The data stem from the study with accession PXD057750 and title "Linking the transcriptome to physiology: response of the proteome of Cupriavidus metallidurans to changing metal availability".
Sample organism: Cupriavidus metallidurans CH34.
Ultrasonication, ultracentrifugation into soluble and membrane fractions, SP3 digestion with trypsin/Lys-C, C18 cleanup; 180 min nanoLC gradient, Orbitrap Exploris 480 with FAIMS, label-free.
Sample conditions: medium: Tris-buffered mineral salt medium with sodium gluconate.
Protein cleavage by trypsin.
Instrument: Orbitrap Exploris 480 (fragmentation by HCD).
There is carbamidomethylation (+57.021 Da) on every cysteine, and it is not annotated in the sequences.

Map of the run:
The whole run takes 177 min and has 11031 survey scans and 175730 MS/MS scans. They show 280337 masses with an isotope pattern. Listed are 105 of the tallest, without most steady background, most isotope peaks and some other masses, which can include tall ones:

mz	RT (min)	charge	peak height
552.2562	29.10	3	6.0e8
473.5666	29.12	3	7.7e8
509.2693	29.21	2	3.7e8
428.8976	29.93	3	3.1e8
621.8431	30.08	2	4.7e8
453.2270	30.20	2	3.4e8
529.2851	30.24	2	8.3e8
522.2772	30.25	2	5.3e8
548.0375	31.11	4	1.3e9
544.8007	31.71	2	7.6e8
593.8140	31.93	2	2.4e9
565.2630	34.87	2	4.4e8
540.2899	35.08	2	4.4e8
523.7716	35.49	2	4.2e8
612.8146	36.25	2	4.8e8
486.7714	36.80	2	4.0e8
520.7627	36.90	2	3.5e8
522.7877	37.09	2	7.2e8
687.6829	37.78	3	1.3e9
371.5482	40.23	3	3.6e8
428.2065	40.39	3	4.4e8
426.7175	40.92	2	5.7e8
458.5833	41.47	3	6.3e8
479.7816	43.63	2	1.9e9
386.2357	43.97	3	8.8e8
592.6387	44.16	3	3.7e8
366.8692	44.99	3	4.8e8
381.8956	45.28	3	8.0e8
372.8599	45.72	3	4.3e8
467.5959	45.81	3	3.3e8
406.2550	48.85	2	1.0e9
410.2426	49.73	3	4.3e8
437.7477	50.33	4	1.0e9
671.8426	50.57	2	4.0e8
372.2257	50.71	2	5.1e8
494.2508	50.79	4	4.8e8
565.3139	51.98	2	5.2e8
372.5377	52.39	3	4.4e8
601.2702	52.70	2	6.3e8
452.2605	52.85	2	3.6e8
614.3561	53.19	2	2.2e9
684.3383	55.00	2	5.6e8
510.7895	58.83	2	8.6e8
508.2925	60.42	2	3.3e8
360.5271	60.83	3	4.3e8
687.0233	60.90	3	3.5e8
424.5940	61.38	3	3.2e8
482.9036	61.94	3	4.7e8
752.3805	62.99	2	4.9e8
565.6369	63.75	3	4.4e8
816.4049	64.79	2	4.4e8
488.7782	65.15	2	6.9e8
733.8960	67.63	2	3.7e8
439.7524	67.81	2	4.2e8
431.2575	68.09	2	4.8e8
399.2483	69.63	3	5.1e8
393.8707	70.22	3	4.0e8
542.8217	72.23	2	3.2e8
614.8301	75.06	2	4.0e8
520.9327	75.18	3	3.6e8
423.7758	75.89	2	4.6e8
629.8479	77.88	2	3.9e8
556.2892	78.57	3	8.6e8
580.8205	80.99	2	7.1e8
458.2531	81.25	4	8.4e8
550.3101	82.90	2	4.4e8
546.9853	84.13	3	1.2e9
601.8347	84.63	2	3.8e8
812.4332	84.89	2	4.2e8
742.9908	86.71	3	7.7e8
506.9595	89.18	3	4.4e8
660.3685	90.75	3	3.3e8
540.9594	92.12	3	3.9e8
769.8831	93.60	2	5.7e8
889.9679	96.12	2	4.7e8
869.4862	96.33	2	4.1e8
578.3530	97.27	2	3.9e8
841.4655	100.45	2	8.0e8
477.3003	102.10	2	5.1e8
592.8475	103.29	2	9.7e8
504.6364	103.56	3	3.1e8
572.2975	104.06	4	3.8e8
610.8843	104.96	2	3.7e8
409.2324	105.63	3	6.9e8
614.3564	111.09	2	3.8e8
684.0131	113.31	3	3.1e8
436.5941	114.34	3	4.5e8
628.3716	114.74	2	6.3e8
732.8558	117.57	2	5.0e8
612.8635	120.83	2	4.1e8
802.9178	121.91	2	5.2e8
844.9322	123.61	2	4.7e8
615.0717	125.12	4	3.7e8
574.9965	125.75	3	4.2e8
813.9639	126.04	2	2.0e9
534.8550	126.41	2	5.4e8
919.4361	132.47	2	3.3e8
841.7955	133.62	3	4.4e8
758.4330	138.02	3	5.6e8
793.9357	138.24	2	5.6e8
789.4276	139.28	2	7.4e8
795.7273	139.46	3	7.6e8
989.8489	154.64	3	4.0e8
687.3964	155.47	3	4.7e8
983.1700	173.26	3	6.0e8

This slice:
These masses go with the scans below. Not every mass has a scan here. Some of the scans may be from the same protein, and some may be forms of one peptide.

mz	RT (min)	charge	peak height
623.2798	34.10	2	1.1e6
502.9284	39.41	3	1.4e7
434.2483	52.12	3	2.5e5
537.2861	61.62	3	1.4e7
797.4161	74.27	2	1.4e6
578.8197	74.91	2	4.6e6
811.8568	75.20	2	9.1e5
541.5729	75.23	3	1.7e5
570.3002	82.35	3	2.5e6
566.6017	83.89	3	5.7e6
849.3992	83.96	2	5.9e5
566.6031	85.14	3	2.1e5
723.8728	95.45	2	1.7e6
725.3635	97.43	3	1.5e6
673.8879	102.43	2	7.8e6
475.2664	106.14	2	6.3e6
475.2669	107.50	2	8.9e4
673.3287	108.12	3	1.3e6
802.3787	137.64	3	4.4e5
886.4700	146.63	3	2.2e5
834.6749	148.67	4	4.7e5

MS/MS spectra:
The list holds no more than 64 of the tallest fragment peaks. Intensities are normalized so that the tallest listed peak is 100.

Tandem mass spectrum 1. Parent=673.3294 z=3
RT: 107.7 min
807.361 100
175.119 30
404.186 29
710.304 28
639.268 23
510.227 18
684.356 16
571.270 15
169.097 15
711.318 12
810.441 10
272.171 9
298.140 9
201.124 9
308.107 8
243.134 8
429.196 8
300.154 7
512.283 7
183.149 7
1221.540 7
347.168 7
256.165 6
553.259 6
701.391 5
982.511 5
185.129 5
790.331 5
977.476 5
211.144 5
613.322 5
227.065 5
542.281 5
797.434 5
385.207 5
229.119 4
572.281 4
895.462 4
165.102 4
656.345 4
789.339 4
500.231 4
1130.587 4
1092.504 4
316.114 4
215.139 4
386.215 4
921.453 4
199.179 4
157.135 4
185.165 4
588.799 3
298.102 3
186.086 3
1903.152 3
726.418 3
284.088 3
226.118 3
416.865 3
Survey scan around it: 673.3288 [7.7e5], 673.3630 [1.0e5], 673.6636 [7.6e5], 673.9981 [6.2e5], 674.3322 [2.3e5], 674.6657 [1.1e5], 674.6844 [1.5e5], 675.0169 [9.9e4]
Putative peptide: AAIEADLIEDGLPAEYGDR (prob. 0.98)
Peak annotations: 157.135 -> int AI-CO; 169.097 -> int PA; 175.119 -> y1; 183.149 -> int LP-CO; 185.129 -> int AI; 201.124 -> int DL-CO; 211.144 -> int LP; 215.139 -> int IE-CO; 229.119 -> int DL; 243.134 -> int IE; 256.165 -> b3; 298.102 -> int EAD-H2O; 298.140 -> int PAE; 300.154 -> int ADL; 316.114 -> int EAD; 347.168 -> y3; 385.207 -> b4; 404.186 -> y7++; 429.196 -> int IEAD; 510.227 -> y4; 553.259 -> b6-H2O; 571.270 -> b6; 639.268 -> y5; 684.356 -> b7; 710.304 -> y6; 789.339 -> y7-H2O; 790.331 -> y7-NH3; 797.434 -> b8; 807.361 -> y7; 977.476 -> y9; 1092.504 -> y10; 1221.540 -> y11

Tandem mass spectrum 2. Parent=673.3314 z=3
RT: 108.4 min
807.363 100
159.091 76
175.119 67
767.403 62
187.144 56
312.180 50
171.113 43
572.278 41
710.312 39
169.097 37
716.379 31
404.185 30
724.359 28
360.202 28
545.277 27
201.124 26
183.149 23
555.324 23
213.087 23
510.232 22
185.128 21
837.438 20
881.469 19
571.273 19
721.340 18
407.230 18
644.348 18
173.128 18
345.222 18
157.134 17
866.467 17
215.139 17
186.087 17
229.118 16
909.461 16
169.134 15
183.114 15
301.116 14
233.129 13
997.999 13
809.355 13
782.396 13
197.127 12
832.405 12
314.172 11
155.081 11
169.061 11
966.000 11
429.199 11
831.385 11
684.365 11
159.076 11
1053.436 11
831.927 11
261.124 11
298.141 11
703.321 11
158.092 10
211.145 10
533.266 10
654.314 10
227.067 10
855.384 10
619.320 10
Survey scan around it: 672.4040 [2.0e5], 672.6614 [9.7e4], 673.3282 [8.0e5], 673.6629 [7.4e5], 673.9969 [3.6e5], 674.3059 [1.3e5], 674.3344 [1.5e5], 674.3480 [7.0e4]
The same precursor as scan 1. The peaks in common include that scan's b6, y1, y4, y6, y7 and y7++.
Putative peptide: AAIEADLIEDGLPAEYGDR (prob. 0.90)
Peak annotations: 158.092 -> y1-NH3; 175.119 -> y1; 298.141 -> int PAE; 314.172 -> int AIE; 404.185 -> y7++; 429.199 -> int IEAD; 510.232 -> y4; 571.273 -> b6; 710.312 -> y6; 724.359 -> y13++; 807.363 -> y7

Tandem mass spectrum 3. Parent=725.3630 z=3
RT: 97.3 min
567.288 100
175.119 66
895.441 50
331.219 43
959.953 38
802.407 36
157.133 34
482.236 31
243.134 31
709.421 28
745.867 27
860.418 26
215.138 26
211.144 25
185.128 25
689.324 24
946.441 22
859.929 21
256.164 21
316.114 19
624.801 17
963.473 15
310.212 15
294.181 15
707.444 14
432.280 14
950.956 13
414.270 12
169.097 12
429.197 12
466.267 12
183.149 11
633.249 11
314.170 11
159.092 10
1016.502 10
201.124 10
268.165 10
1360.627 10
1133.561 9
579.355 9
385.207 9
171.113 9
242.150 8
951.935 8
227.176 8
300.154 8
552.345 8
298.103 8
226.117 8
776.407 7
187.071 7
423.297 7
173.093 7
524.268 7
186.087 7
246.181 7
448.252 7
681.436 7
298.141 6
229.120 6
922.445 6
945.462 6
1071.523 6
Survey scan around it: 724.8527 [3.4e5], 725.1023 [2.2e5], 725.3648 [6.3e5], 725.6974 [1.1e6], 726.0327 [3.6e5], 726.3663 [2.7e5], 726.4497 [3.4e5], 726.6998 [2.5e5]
Against scan 2, the neutral mass is about 156.09 Da heavier. Shared peaks include that scan's y1. Shifted by that mass, divided by the ion's charge: that scan's y7 to 963.473 (y8 here), y7++ to 482.236 (y8++ here), y13++ to 802.407 (y14++ here).
Putative peptide: AAIEADLIEDGLPAEYGDRR (prob. 0.99)
Peak annotations: 157.133 -> int AI-CO; 169.097 -> int PA; 171.113 -> int GL; 175.119 -> y1; 183.149 -> int LP-CO; 185.128 -> int AI; 187.071 -> int AD; 201.124 -> int DL-CO; 211.144 -> int LP; 227.176 -> int LI; 229.120 -> int DL; 243.134 -> y4-H2O++; 256.164 -> b3; 268.165 -> int GLP; 298.103 -> int EAD-H2O; 298.141 -> int PAE; 300.154 -> int ADL; 314.170 -> int AIE; 316.114 -> int EAD; 331.219 -> y2; 385.207 -> b4; 429.197 -> int IEAD; 482.236 -> y8++; 567.288 -> y10++; 624.801 -> y11++; 633.249 -> int PAEYGD; 689.324 -> y12++; 745.867 -> y13++; 802.407 -> y14++; 859.929 -> y15++; 895.441 -> y16++; 945.462 -> y8-H2O; 946.441 -> y8-NH3; 950.956 -> y17-H2O++; 959.953 -> y17++; 963.473 -> y8; 1016.502 -> y18++; 1133.561 -> y10; 1360.627 -> y12-NH3

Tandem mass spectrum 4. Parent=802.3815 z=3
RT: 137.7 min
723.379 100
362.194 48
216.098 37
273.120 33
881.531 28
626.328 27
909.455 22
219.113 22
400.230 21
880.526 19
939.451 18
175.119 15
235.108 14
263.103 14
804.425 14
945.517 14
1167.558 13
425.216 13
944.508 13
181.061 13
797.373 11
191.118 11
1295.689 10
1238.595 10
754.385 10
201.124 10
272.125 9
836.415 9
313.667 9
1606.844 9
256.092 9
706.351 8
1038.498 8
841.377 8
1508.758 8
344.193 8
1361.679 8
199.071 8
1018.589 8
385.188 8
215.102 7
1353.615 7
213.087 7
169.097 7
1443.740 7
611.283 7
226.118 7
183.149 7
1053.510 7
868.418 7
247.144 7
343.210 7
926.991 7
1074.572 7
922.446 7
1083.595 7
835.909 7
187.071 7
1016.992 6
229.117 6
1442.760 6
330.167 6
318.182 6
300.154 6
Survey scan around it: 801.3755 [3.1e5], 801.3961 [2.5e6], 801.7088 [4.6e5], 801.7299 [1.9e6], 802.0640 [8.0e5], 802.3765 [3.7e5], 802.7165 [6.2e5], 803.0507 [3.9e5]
Putative peptide: PGAAGAWWAAIDAEEWPPEGPAR (prob. 0.99)
Peak annotations: 169.097 -> int PA; 175.119 -> y1; 187.071 -> int DA; 201.124 -> int ID-CO; 226.118 -> b3; 229.117 -> int ID; 300.154 -> int AID; 313.667 -> y6++; 343.210 -> y3; 362.194 -> y7++; 400.230 -> y4; 425.216 -> b6; 611.283 -> b7; 626.328 -> y6; 706.351 -> y7-NH3; 723.379 -> y7; 797.373 -> b8; 868.418 -> b9; 909.455 -> y8; 939.451 -> b10; 1038.498 -> y9; 1167.558 -> b12; 1238.595 -> b13; 1353.615 -> y12

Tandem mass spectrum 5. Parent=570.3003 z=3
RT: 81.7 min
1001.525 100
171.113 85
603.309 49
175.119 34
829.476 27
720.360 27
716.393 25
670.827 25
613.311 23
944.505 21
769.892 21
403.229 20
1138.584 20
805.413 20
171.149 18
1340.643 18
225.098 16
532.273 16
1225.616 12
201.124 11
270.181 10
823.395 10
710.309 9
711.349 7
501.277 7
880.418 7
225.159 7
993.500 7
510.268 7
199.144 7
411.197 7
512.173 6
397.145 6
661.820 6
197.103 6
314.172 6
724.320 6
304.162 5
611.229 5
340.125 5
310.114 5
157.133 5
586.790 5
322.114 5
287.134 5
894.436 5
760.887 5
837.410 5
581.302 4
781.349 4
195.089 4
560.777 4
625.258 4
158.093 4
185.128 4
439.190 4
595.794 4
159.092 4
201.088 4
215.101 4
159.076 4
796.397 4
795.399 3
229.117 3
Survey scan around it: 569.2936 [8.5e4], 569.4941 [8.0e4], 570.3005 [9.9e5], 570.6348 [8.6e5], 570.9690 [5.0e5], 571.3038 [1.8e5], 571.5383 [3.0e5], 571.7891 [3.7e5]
Putative peptide: VAVVDSHGDLLAEVER (prob. 0.99)
Peak annotations: 157.133 -> int LA-CO; 158.093 -> y1-NH3; 171.113 -> b2; 171.149 -> int VV-CO; 175.119 -> y1; 185.128 -> int LA; 195.089 -> int HG; 197.103 -> int SH-CO; 199.144 -> int VV; 201.088 -> int AE; 201.124 -> int DL-CO; 215.101 -> int VD; 225.098 -> int SH; 229.117 -> int DL; 270.181 -> b3; 287.134 -> y2-NH3; 304.162 -> y2; 310.114 -> int HGD; 314.172 -> int VVD; 322.114 -> int DSH-H2O; 340.125 -> int DSH; 397.145 -> int DSHG; 403.229 -> y3; 439.190 -> int VDSH; 532.273 -> y4; 603.309 -> y5; 613.311 -> y11++; 661.820 -> y12-H2O++; 670.827 -> y12++; 711.349 -> y13-H2O++; 716.393 -> y6; 720.360 -> y13++; 760.887 -> y14-H2O++; 769.892 -> y14++; 805.413 -> y15++; 829.476 -> y7; 880.418 -> b9; 944.505 -> y8; 993.500 -> b10; 1001.525 -> y9; 1138.584 -> y10; 1225.616 -> y11; 1340.643 -> y12

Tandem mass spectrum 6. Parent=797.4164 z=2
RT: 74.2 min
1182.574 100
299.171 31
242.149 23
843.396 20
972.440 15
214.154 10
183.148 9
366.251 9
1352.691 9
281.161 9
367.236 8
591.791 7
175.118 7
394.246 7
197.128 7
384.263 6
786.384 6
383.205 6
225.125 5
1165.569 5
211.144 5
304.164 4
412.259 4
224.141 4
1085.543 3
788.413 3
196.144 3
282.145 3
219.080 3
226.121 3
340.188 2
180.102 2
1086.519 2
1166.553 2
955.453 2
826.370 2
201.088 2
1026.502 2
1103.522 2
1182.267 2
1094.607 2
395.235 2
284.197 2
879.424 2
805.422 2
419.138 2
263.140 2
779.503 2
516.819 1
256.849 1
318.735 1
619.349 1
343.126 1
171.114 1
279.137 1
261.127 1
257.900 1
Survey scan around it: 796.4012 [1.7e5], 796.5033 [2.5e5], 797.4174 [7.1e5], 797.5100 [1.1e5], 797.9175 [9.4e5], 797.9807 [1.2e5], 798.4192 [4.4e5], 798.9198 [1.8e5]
Putative peptide: QLGIPIEGPQQEER (prob. 0.99)
Peak annotations: 171.114 -> int LG; 175.118 -> y1; 183.148 -> int IP-CO; 211.144 -> int IP; 214.154 -> a2; 224.141 -> b2-H2O; 225.125 -> b2-NH3; 242.149 -> b2; 281.161 -> b3-H2O; 282.145 -> b3-NH3; 284.197 -> int LGI; 299.171 -> b3; 304.164 -> y2; 340.188 -> int PIE; 384.263 -> a4; 394.246 -> b4-H2O; 395.235 -> b4-NH3; 412.259 -> b4; 591.791 -> y10++; 786.384 -> y6; 788.413 -> p-H2O++; 826.370 -> y7-NH3; 843.396 -> y7; 972.440 -> y8; 1085.543 -> y9; 1165.569 -> y10-NH3; 1182.574 -> y10; 1352.691 -> y12

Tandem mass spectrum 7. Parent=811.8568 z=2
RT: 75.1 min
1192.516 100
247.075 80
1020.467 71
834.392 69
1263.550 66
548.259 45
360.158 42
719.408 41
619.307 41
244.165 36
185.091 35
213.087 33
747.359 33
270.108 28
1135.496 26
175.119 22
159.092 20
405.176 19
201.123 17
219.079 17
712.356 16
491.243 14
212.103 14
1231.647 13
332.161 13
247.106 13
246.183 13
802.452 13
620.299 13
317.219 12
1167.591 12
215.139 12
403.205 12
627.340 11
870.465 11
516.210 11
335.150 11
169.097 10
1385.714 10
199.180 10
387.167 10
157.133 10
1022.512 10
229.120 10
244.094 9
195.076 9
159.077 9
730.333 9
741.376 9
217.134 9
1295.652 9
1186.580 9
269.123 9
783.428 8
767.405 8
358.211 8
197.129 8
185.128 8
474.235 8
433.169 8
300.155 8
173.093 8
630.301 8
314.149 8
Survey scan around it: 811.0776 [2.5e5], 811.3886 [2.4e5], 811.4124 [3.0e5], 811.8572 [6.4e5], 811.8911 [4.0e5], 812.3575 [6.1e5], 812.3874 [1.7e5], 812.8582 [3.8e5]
Putative peptide: MDIAGDWSQAGGVCR (prob. 0.99)
Peak annotations: 157.133 -> int IA-CO; 159.092 -> imm. W; 175.119 -> y1; 185.128 -> int IA; 201.123 -> int DI-CO; 219.079 -> a2; 229.120 -> int DI; 244.094 -> int AGD; 247.075 -> b2; 300.155 -> int DIA; 314.149 -> int QAGG; 332.161 -> a3; 335.150 -> y2; 360.158 -> b3; 491.243 -> y4; 548.259 -> y5; 619.307 -> y6; 730.333 -> y7-NH3; 747.359 -> y7; 834.392 -> y8; 1020.467 -> y9; 1135.496 -> y10; 1192.516 -> y11; 1263.550 -> y12

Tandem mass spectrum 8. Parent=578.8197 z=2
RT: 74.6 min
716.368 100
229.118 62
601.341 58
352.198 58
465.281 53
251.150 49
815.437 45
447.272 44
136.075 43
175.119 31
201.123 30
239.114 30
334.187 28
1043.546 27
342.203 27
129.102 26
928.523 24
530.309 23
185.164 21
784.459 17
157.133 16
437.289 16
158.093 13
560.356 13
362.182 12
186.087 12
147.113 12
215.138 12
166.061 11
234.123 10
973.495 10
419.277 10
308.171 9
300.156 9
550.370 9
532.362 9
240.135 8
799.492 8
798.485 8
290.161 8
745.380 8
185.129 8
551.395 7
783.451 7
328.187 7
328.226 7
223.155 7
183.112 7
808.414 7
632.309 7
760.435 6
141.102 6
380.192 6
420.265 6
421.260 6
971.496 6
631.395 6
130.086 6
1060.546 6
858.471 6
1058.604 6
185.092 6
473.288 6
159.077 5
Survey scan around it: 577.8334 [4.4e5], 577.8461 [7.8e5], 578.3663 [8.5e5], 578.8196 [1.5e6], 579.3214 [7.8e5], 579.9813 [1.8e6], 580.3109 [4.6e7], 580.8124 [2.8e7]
Putative peptide: IDLVDAGQLGR (prob. 0.99)
Peak annotations: 158.093 -> y1-NH3; 175.119 -> y1; 201.123 -> a2; 229.118 -> b2; 328.187 -> int DLV; 342.203 -> b3; 473.288 -> y4; 530.309 -> y5; 601.341 -> y6; 716.368 -> y7; 815.437 -> y8; 928.523 -> y9; 1043.546 -> y10
Likely co-fragmented peptide: AIDLIDEAAAR/2 at m/z 579.31, with 185.129 -> b2; 300.156 -> b3; 745.380 -> y7; 858.471 -> y8; 973.495 -> y9

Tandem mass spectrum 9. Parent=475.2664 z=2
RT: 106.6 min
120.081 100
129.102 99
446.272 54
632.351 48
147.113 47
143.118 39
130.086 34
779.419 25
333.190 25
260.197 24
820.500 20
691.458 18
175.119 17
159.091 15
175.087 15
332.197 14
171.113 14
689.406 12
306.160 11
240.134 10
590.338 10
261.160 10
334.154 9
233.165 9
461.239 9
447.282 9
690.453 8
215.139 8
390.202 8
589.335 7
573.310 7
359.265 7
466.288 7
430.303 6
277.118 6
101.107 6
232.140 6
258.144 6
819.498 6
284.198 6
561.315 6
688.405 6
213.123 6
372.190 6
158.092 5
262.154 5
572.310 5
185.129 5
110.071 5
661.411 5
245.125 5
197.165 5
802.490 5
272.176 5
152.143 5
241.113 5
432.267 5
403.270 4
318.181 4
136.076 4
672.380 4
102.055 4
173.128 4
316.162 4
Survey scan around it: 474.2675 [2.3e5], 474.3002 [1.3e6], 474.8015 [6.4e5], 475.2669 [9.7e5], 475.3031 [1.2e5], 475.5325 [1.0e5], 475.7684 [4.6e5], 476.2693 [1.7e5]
Putative peptide: GLFWLASR (prob. 0.99)
Peak annotations: 120.081 -> imm. F; 143.118 -> a2; 158.092 -> y1-NH3; 159.091 -> imm. W; 171.113 -> b2; 175.119 -> y1; 245.125 -> y2-NH3; 262.154 -> y2; 316.162 -> y3-NH3; 318.181 -> b3; 333.190 -> y3; 446.272 -> y4; 632.351 -> y5; 779.419 -> y6

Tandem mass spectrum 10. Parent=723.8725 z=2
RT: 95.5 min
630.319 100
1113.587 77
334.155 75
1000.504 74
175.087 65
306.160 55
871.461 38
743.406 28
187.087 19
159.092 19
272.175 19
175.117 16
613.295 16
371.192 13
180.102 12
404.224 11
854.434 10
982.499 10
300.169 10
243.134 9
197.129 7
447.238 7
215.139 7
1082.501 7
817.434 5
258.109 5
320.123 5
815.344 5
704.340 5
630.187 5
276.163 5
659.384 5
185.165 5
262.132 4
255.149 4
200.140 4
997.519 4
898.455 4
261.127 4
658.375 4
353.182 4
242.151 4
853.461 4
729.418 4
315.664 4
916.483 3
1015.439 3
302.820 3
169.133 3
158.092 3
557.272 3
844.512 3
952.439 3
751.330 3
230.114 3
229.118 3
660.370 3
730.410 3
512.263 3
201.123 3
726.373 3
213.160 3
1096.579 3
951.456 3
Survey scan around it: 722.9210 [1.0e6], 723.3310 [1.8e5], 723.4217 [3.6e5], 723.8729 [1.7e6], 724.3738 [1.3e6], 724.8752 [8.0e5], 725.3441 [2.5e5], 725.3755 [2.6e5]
Putative peptide: FWIEQLPEQTR (prob. 0.99)
Peak annotations: 158.092 -> y1-NH3; 159.092 -> imm. W; 175.117 -> y1; 215.139 -> int IE-CO; 230.114 -> int QT; 242.151 -> int QL; 243.134 -> int IE; 258.109 -> int EQ; 272.175 -> int WI-CO; 276.163 -> y2; 300.169 -> int WI; 306.160 -> a2; 315.664 -> y5++; 334.155 -> b2; 353.182 -> int IEQ-H2O; 371.192 -> int IEQ; 404.224 -> y3; 447.238 -> b3; 557.272 -> int WIEQ; 613.295 -> y5-NH3; 630.319 -> y5; 704.340 -> b5; 726.373 -> y6-NH3; 743.406 -> y6; 854.434 -> y7-NH3; 871.461 -> y7; 982.499 -> y8-H2O; 1000.504 -> y8; 1113.587 -> y9

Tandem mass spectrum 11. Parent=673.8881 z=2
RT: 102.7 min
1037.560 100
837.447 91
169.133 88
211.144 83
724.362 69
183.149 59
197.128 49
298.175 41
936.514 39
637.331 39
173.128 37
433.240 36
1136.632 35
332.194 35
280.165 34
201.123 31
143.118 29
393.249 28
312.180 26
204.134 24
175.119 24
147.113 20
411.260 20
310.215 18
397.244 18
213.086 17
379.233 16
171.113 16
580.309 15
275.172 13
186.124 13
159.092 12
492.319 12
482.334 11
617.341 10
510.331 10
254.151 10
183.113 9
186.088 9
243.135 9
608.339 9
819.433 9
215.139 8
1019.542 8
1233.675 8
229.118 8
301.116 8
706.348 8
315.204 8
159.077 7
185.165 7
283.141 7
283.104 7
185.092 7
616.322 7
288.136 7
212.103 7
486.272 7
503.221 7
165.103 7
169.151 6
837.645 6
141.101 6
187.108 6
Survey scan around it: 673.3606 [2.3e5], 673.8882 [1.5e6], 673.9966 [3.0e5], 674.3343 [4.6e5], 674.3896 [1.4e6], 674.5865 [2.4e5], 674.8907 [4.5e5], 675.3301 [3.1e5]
Putative peptide: LPVTVLSGFTGAGK (prob. 0.99)
Peak annotations: 147.113 -> y1; 159.077 -> int TG; 169.133 -> int PV-CO; 173.128 -> int VT-CO; 183.113 -> int VT-H2O; 183.149 -> a2; 186.088 -> int GAG; 186.124 -> y2-H2O; 187.108 -> y2-NH3; 197.128 -> int PV; 201.123 -> int VT; 204.134 -> y2; 211.144 -> b2; 275.172 -> y3; 280.165 -> int PVT-H2O; 298.175 -> int PVT; 310.215 -> b3; 332.194 -> y4; 393.249 -> b4-H2O; 397.244 -> int PVTV; 411.260 -> b4; 433.240 -> y5; 482.334 -> a5; 492.319 -> b5-H2O; 510.331 -> b5; 580.309 -> y6; 608.339 -> y13-H2O++; 617.341 -> y13++; 637.331 -> y7; 706.348 -> y8-H2O; 724.362 -> y8; 819.433 -> y9-H2O; 837.447 -> y9; 936.514 -> y10; 1037.560 -> y11; 1136.632 -> y12; 1233.675 -> y13

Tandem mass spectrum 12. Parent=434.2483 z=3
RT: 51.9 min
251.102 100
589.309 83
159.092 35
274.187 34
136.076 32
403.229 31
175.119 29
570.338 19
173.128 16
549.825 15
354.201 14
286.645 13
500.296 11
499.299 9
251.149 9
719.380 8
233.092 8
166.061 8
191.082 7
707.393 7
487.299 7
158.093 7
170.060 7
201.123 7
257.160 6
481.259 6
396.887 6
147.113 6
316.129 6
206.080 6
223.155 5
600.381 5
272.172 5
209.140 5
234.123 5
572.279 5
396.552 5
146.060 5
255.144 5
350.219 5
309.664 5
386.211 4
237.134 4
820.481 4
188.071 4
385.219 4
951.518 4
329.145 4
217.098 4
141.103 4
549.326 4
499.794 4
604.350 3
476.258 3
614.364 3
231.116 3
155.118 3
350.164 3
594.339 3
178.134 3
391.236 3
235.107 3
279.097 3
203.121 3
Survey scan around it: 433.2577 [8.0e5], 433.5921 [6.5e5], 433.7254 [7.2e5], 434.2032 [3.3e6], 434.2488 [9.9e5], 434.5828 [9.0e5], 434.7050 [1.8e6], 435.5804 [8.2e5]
Putative peptide: LHVMLHALNPR (prob. 0.99)
Peak annotations: 158.093 -> y1-NH3; 175.119 -> y1; 223.155 -> a2; 251.149 -> b2; 255.144 -> y2-NH3; 272.172 -> y2; 350.219 -> b3; 354.201 -> y6++; 386.211 -> y3; 396.552 -> y10+++; 396.887 -> y10+++ iso1; 476.258 -> y8++; 481.259 -> b4; 499.299 -> y4; 570.338 -> y5; 594.339 -> b5; 707.393 -> y6; 820.481 -> y7; 951.518 -> y8

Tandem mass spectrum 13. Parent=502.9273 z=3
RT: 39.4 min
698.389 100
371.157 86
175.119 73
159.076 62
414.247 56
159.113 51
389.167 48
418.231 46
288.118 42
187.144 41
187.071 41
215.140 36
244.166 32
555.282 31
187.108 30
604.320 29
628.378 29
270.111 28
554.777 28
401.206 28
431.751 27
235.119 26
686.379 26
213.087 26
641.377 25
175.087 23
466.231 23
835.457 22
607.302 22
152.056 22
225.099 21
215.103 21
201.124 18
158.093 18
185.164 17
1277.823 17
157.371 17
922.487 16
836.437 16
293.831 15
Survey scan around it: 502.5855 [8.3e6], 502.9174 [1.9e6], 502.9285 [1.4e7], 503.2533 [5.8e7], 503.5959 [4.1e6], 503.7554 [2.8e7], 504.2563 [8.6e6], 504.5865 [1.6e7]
Putative peptide: ADIVDASHGQVPAAR (prob. 0.99)
Peak annotations: 158.093 -> y1-NH3; 159.076 -> a2; 175.119 -> y1; 187.071 -> b2; 414.247 -> y4; 418.231 -> y8++; 554.777 -> y11++; 555.282 -> y11++ iso1; 604.320 -> y12++; 641.377 -> y6; 698.389 -> y7; 835.457 -> y8; 922.487 -> y9

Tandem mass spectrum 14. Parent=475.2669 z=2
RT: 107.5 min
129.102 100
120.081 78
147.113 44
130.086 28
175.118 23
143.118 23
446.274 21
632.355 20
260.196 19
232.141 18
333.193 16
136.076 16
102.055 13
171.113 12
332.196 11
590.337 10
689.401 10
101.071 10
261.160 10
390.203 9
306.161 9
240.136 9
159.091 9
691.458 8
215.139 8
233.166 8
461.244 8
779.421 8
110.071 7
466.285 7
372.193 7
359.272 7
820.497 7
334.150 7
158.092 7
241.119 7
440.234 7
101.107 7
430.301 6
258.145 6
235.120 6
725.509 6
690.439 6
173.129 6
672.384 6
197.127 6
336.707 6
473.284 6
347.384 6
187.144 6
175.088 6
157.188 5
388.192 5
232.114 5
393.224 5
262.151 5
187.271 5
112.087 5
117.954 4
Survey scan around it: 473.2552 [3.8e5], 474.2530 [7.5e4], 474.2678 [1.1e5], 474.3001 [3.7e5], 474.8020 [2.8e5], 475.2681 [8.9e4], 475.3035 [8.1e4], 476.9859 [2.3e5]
Same precursor as scan 9. Recurring here: that scan's b2, y1, y2, y3, y4, y5 and y6.
Putative peptide: GLFWLASR (prob. 0.99)
Peak annotations: 112.087 -> imm. R-NH3; 120.081 -> imm. F; 143.118 -> a2; 158.092 -> y1-NH3; 159.091 -> imm. W; 171.113 -> b2; 175.118 -> y1; 262.151 -> y2; 333.193 -> y3; 446.274 -> y4; 632.355 -> y5; 779.421 -> y6

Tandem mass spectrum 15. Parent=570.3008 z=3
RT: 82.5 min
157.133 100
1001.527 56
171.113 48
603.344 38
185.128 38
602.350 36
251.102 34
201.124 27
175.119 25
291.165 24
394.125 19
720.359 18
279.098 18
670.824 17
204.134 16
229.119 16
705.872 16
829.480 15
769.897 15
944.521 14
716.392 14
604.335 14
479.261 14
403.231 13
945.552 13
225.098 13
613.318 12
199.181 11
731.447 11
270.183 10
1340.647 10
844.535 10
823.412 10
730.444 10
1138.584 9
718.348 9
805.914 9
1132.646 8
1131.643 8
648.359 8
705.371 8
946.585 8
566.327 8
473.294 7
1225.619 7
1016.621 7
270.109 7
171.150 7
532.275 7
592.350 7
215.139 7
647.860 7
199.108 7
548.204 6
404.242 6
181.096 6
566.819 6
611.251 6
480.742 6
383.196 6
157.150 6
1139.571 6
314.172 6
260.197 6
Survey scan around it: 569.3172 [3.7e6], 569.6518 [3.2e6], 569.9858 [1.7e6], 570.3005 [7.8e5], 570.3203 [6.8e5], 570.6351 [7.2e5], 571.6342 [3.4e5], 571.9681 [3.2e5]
The same precursor as scan 5. Recurring here: that scan's y9, y10, y11, y11++, y12, y12++, y13++ and y14++.
Putative peptide: VAVVDSHGDLLAEVER (prob. 0.99)
Peak annotations: 171.113 -> b2; 175.119 -> y1; 270.183 -> b3; 314.172 -> int VVD; 383.196 -> b8++; 403.231 -> y3; 532.275 -> y4; 613.318 -> y11++; 670.824 -> y12++; 716.392 -> y6; 720.359 -> y13++; 769.897 -> y14++; 829.480 -> y7; 944.521 -> y8; 1001.527 -> y9; 1138.584 -> y10; 1225.619 -> y11; 1340.647 -> y12

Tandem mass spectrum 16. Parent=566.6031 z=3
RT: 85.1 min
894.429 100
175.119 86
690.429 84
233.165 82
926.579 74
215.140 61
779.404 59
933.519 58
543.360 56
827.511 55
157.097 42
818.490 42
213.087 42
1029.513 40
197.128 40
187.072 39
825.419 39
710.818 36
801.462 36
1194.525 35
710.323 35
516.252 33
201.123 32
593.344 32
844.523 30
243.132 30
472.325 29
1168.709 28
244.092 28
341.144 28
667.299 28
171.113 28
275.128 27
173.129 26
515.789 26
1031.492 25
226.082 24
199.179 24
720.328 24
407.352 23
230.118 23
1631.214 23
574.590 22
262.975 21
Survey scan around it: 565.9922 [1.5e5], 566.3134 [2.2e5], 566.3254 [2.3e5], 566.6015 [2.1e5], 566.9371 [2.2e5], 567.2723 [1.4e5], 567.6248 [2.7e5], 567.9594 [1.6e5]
Putative peptide: FLQDYHDADFLSAR (prob. 0.90)
Peak annotations: 175.119 -> y1; 233.165 -> a2; 516.252 -> y9++; 593.344 -> y5; 667.299 -> b5; 710.323 -> y12-H2O++; 710.818 -> y12-NH3++; 779.404 -> y7; 894.429 -> y8; 1031.492 -> y9

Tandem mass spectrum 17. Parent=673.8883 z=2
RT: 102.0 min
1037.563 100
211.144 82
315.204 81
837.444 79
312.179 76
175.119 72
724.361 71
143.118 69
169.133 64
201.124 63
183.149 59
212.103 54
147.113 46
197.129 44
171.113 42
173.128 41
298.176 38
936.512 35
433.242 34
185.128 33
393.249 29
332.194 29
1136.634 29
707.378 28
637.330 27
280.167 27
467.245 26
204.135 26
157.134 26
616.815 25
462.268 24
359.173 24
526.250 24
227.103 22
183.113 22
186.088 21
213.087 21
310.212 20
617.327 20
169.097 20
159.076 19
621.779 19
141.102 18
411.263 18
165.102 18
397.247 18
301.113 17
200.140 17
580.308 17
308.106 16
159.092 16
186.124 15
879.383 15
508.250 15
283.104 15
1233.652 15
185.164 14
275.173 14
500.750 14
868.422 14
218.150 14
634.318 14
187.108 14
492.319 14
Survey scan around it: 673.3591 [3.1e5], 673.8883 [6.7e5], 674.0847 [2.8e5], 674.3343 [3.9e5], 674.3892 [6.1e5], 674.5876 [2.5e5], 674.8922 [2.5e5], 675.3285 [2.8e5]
Same precursor as scan 11. Recurring here: that scan's y5, y6, y7, y8, y9, y10, y11 and y12.
Putative peptide: LPVTVLSGFTGAGK (prob. 0.99)
Peak annotations: 147.113 -> y1; 183.149 -> a2; 186.088 -> int GAG; 186.124 -> y2-H2O; 187.108 -> y2-NH3; 204.135 -> y2; 211.144 -> b2; 275.173 -> y3; 280.167 -> int PVT-H2O; 298.176 -> int PVT; 310.212 -> b3; 332.194 -> y4; 393.249 -> b4-H2O; 397.247 -> int PVTV; 411.263 -> b4; 433.242 -> y5; 492.319 -> b5-H2O; 580.308 -> y6; 637.330 -> y7; 724.361 -> y8; 837.444 -> y9; 936.512 -> y10; 1037.563 -> y11; 1136.634 -> y12

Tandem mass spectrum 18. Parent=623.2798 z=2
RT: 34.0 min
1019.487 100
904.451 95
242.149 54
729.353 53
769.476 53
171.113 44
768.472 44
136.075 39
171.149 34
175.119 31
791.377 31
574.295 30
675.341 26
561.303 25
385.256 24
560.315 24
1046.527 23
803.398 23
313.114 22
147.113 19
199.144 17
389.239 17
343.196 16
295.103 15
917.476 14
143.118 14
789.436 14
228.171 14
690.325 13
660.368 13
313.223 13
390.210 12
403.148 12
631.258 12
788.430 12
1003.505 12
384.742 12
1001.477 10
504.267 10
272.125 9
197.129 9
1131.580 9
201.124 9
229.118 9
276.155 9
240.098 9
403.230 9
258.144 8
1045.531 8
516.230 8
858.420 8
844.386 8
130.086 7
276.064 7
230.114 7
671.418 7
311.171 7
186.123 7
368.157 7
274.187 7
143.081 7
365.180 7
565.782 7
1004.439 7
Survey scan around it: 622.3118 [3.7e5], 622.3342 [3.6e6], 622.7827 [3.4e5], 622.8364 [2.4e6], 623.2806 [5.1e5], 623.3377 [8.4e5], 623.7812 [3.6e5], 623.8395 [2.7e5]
Putative peptide: AAVCDPGGDLDR (prob. 0.90)
Peak annotations: 143.081 -> b2; 175.119 -> y1; 242.149 -> b3; 365.180 -> y7++; 403.230 -> y3; 729.353 -> y7; 844.386 -> y8
Likely co-fragmented peptide: VKDLTDADLEK/2 at m/z 623.83, with 147.113 -> y1; 228.171 -> b2; 276.155 -> y2; 343.196 -> b3; 389.239 -> y3; 504.267 -> y4; 791.377 -> y7; 858.420 -> b8; 1019.487 -> y9

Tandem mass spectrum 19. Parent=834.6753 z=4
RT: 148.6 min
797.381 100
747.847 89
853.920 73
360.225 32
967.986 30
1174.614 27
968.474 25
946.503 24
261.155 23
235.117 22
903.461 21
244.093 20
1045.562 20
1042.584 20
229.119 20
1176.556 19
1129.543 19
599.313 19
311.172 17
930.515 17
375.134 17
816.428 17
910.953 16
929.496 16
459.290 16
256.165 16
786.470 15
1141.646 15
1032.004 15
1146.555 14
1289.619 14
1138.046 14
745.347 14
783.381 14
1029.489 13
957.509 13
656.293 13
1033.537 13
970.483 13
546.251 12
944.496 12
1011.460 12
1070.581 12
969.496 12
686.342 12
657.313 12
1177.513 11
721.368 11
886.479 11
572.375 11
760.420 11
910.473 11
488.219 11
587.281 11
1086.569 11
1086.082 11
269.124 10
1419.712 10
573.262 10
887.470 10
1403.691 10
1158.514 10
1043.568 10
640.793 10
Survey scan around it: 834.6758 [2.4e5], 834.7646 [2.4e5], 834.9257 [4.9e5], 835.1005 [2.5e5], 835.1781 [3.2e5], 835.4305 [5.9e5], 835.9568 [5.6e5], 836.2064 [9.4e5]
Putative peptide: ALAAHDDDDRTVVDVLIDQVEVCDVLVVNK (prob. 0.99)
Peak annotations: 229.119 -> int ID; 244.093 -> int DQ; 256.165 -> b3; 261.155 -> y2; 360.225 -> y3; 375.134 -> int VCD; 459.290 -> y4; 488.219 -> int VEVC; 572.375 -> y5; 640.793 -> b12++; 721.368 -> b20+++; 747.847 -> b14++; 786.470 -> y7; 797.381 -> b15++; 853.920 -> b16++; 910.473 -> b17++; 946.503 -> y8; 967.986 -> b18++; 1032.004 -> b19++; 1045.562 -> y9; 1174.614 -> y10

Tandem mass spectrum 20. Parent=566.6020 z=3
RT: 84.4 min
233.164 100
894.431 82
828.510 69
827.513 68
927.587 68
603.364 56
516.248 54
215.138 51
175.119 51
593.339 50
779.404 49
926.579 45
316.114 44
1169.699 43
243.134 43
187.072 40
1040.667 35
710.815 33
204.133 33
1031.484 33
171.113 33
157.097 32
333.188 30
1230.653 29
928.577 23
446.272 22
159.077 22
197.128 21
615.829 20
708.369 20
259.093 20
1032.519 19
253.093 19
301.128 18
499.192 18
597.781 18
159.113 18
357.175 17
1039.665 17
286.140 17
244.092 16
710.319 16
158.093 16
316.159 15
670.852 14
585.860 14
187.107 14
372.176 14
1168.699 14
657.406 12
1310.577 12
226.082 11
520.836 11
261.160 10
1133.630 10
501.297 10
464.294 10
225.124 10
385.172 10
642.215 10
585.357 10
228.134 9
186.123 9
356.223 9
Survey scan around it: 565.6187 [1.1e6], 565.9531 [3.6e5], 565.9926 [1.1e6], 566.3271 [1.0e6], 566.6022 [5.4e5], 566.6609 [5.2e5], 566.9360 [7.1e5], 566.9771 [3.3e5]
The same precursor as scan 16. Shared peaks include that scan's y1, y5, y7, y8, y9 and y9++.
Putative peptide: FLQDYHDADFLSAR (prob. 0.99)
Peak annotations: 158.093 -> y1-NH3; 175.119 -> y1; 233.164 -> a2; 261.160 -> b2; 316.159 -> y3-NH3; 333.188 -> y3; 357.175 -> int LQD; 446.272 -> y4; 516.248 -> y9++; 593.339 -> y5; 597.781 -> y10++; 708.369 -> y6; 710.319 -> y12-H2O++; 710.815 -> y12-NH3++; 779.404 -> y7; 894.431 -> y8; 1031.484 -> y9

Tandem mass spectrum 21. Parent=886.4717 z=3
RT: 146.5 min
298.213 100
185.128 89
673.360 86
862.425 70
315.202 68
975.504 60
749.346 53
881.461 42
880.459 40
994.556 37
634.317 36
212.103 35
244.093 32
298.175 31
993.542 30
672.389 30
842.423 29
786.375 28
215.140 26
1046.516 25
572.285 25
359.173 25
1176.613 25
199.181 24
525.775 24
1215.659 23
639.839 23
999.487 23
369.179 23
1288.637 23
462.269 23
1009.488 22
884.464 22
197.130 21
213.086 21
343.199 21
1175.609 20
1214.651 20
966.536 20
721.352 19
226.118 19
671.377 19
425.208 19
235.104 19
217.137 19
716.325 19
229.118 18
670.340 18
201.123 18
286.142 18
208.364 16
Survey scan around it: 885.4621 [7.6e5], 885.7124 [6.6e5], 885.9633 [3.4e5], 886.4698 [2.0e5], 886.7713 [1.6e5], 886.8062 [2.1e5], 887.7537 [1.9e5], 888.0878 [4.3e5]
Putative peptide: ALLIPVTPFQQNCSLLIDETTQR (prob. 0.90)
Peak annotations: 185.128 -> b2; 298.175 -> int PVT; 298.213 -> b3; 634.317 -> y5; 749.346 -> y6; 862.425 -> y7; 880.459 -> p-H2O+++; 975.504 -> y8; 1175.609 -> y10; 1176.613 -> y10 iso1

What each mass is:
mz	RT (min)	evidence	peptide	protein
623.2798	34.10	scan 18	AAVCDPGGDLDR	ycbL
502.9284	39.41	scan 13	ADIVDASHGQVPAAR	cobW
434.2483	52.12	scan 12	LHVMLHALNPR	cobW
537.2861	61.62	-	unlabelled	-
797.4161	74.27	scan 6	QLGIPIEGPQQEER	ycbL
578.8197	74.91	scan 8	IDLVDAGQLGR	cobW
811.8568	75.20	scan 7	MDIAGDWSQAGGVCR	cobW
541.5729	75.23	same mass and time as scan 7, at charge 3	MDIAGDWSQAGGVCR	cobW
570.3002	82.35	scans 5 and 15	VAVVDSHGDLLAEVER	cobW
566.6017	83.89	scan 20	FLQDYHDADFLSAR	cobW
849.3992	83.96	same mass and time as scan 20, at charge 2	FLQDYHDADFLSAR	cobW
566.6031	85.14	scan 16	FLQDYHDADFLSAR	cobW
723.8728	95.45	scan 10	FWIEQLPEQTR	ycbL
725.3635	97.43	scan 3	AAIEADLIEDGLPAEYGDRR	cobW
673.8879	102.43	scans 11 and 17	LPVTVLSGFTGAGK	cobW
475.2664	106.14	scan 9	GLFWLASR	cobW
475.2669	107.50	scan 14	GLFWLASR	cobW
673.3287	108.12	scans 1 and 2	AAIEADLIEDGLPAEYGDR	cobW
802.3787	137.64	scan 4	PGAAGAWWAAIDAEEWPPEGPAR	cobW
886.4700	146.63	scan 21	ALLIPVTPFQQNCSLLIDETTQR	ycbL
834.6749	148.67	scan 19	ALAAHDDDDRTVVDVLIDQVEVCDVLVVNK	cobW

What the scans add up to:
- Scans 1, 2, 3, 4, 5, 7, 8, 9, 11, 12, 13, 14, 15, 16, 17, 19 and 20: 12 peptides of Cobalamin (Vitamin B12) synthesis (cobW, Q1LS65). These scans cover residues 5-18, 33-48, 102-182 and 251-316 of its 391 residues.
- Scans 6, 10, 18 and 21: 4 peptides of Metal-binding hydrolase (ycbL, Q1LHS1). These scans cover residues 9-43 and 77-101 of its 222 residues.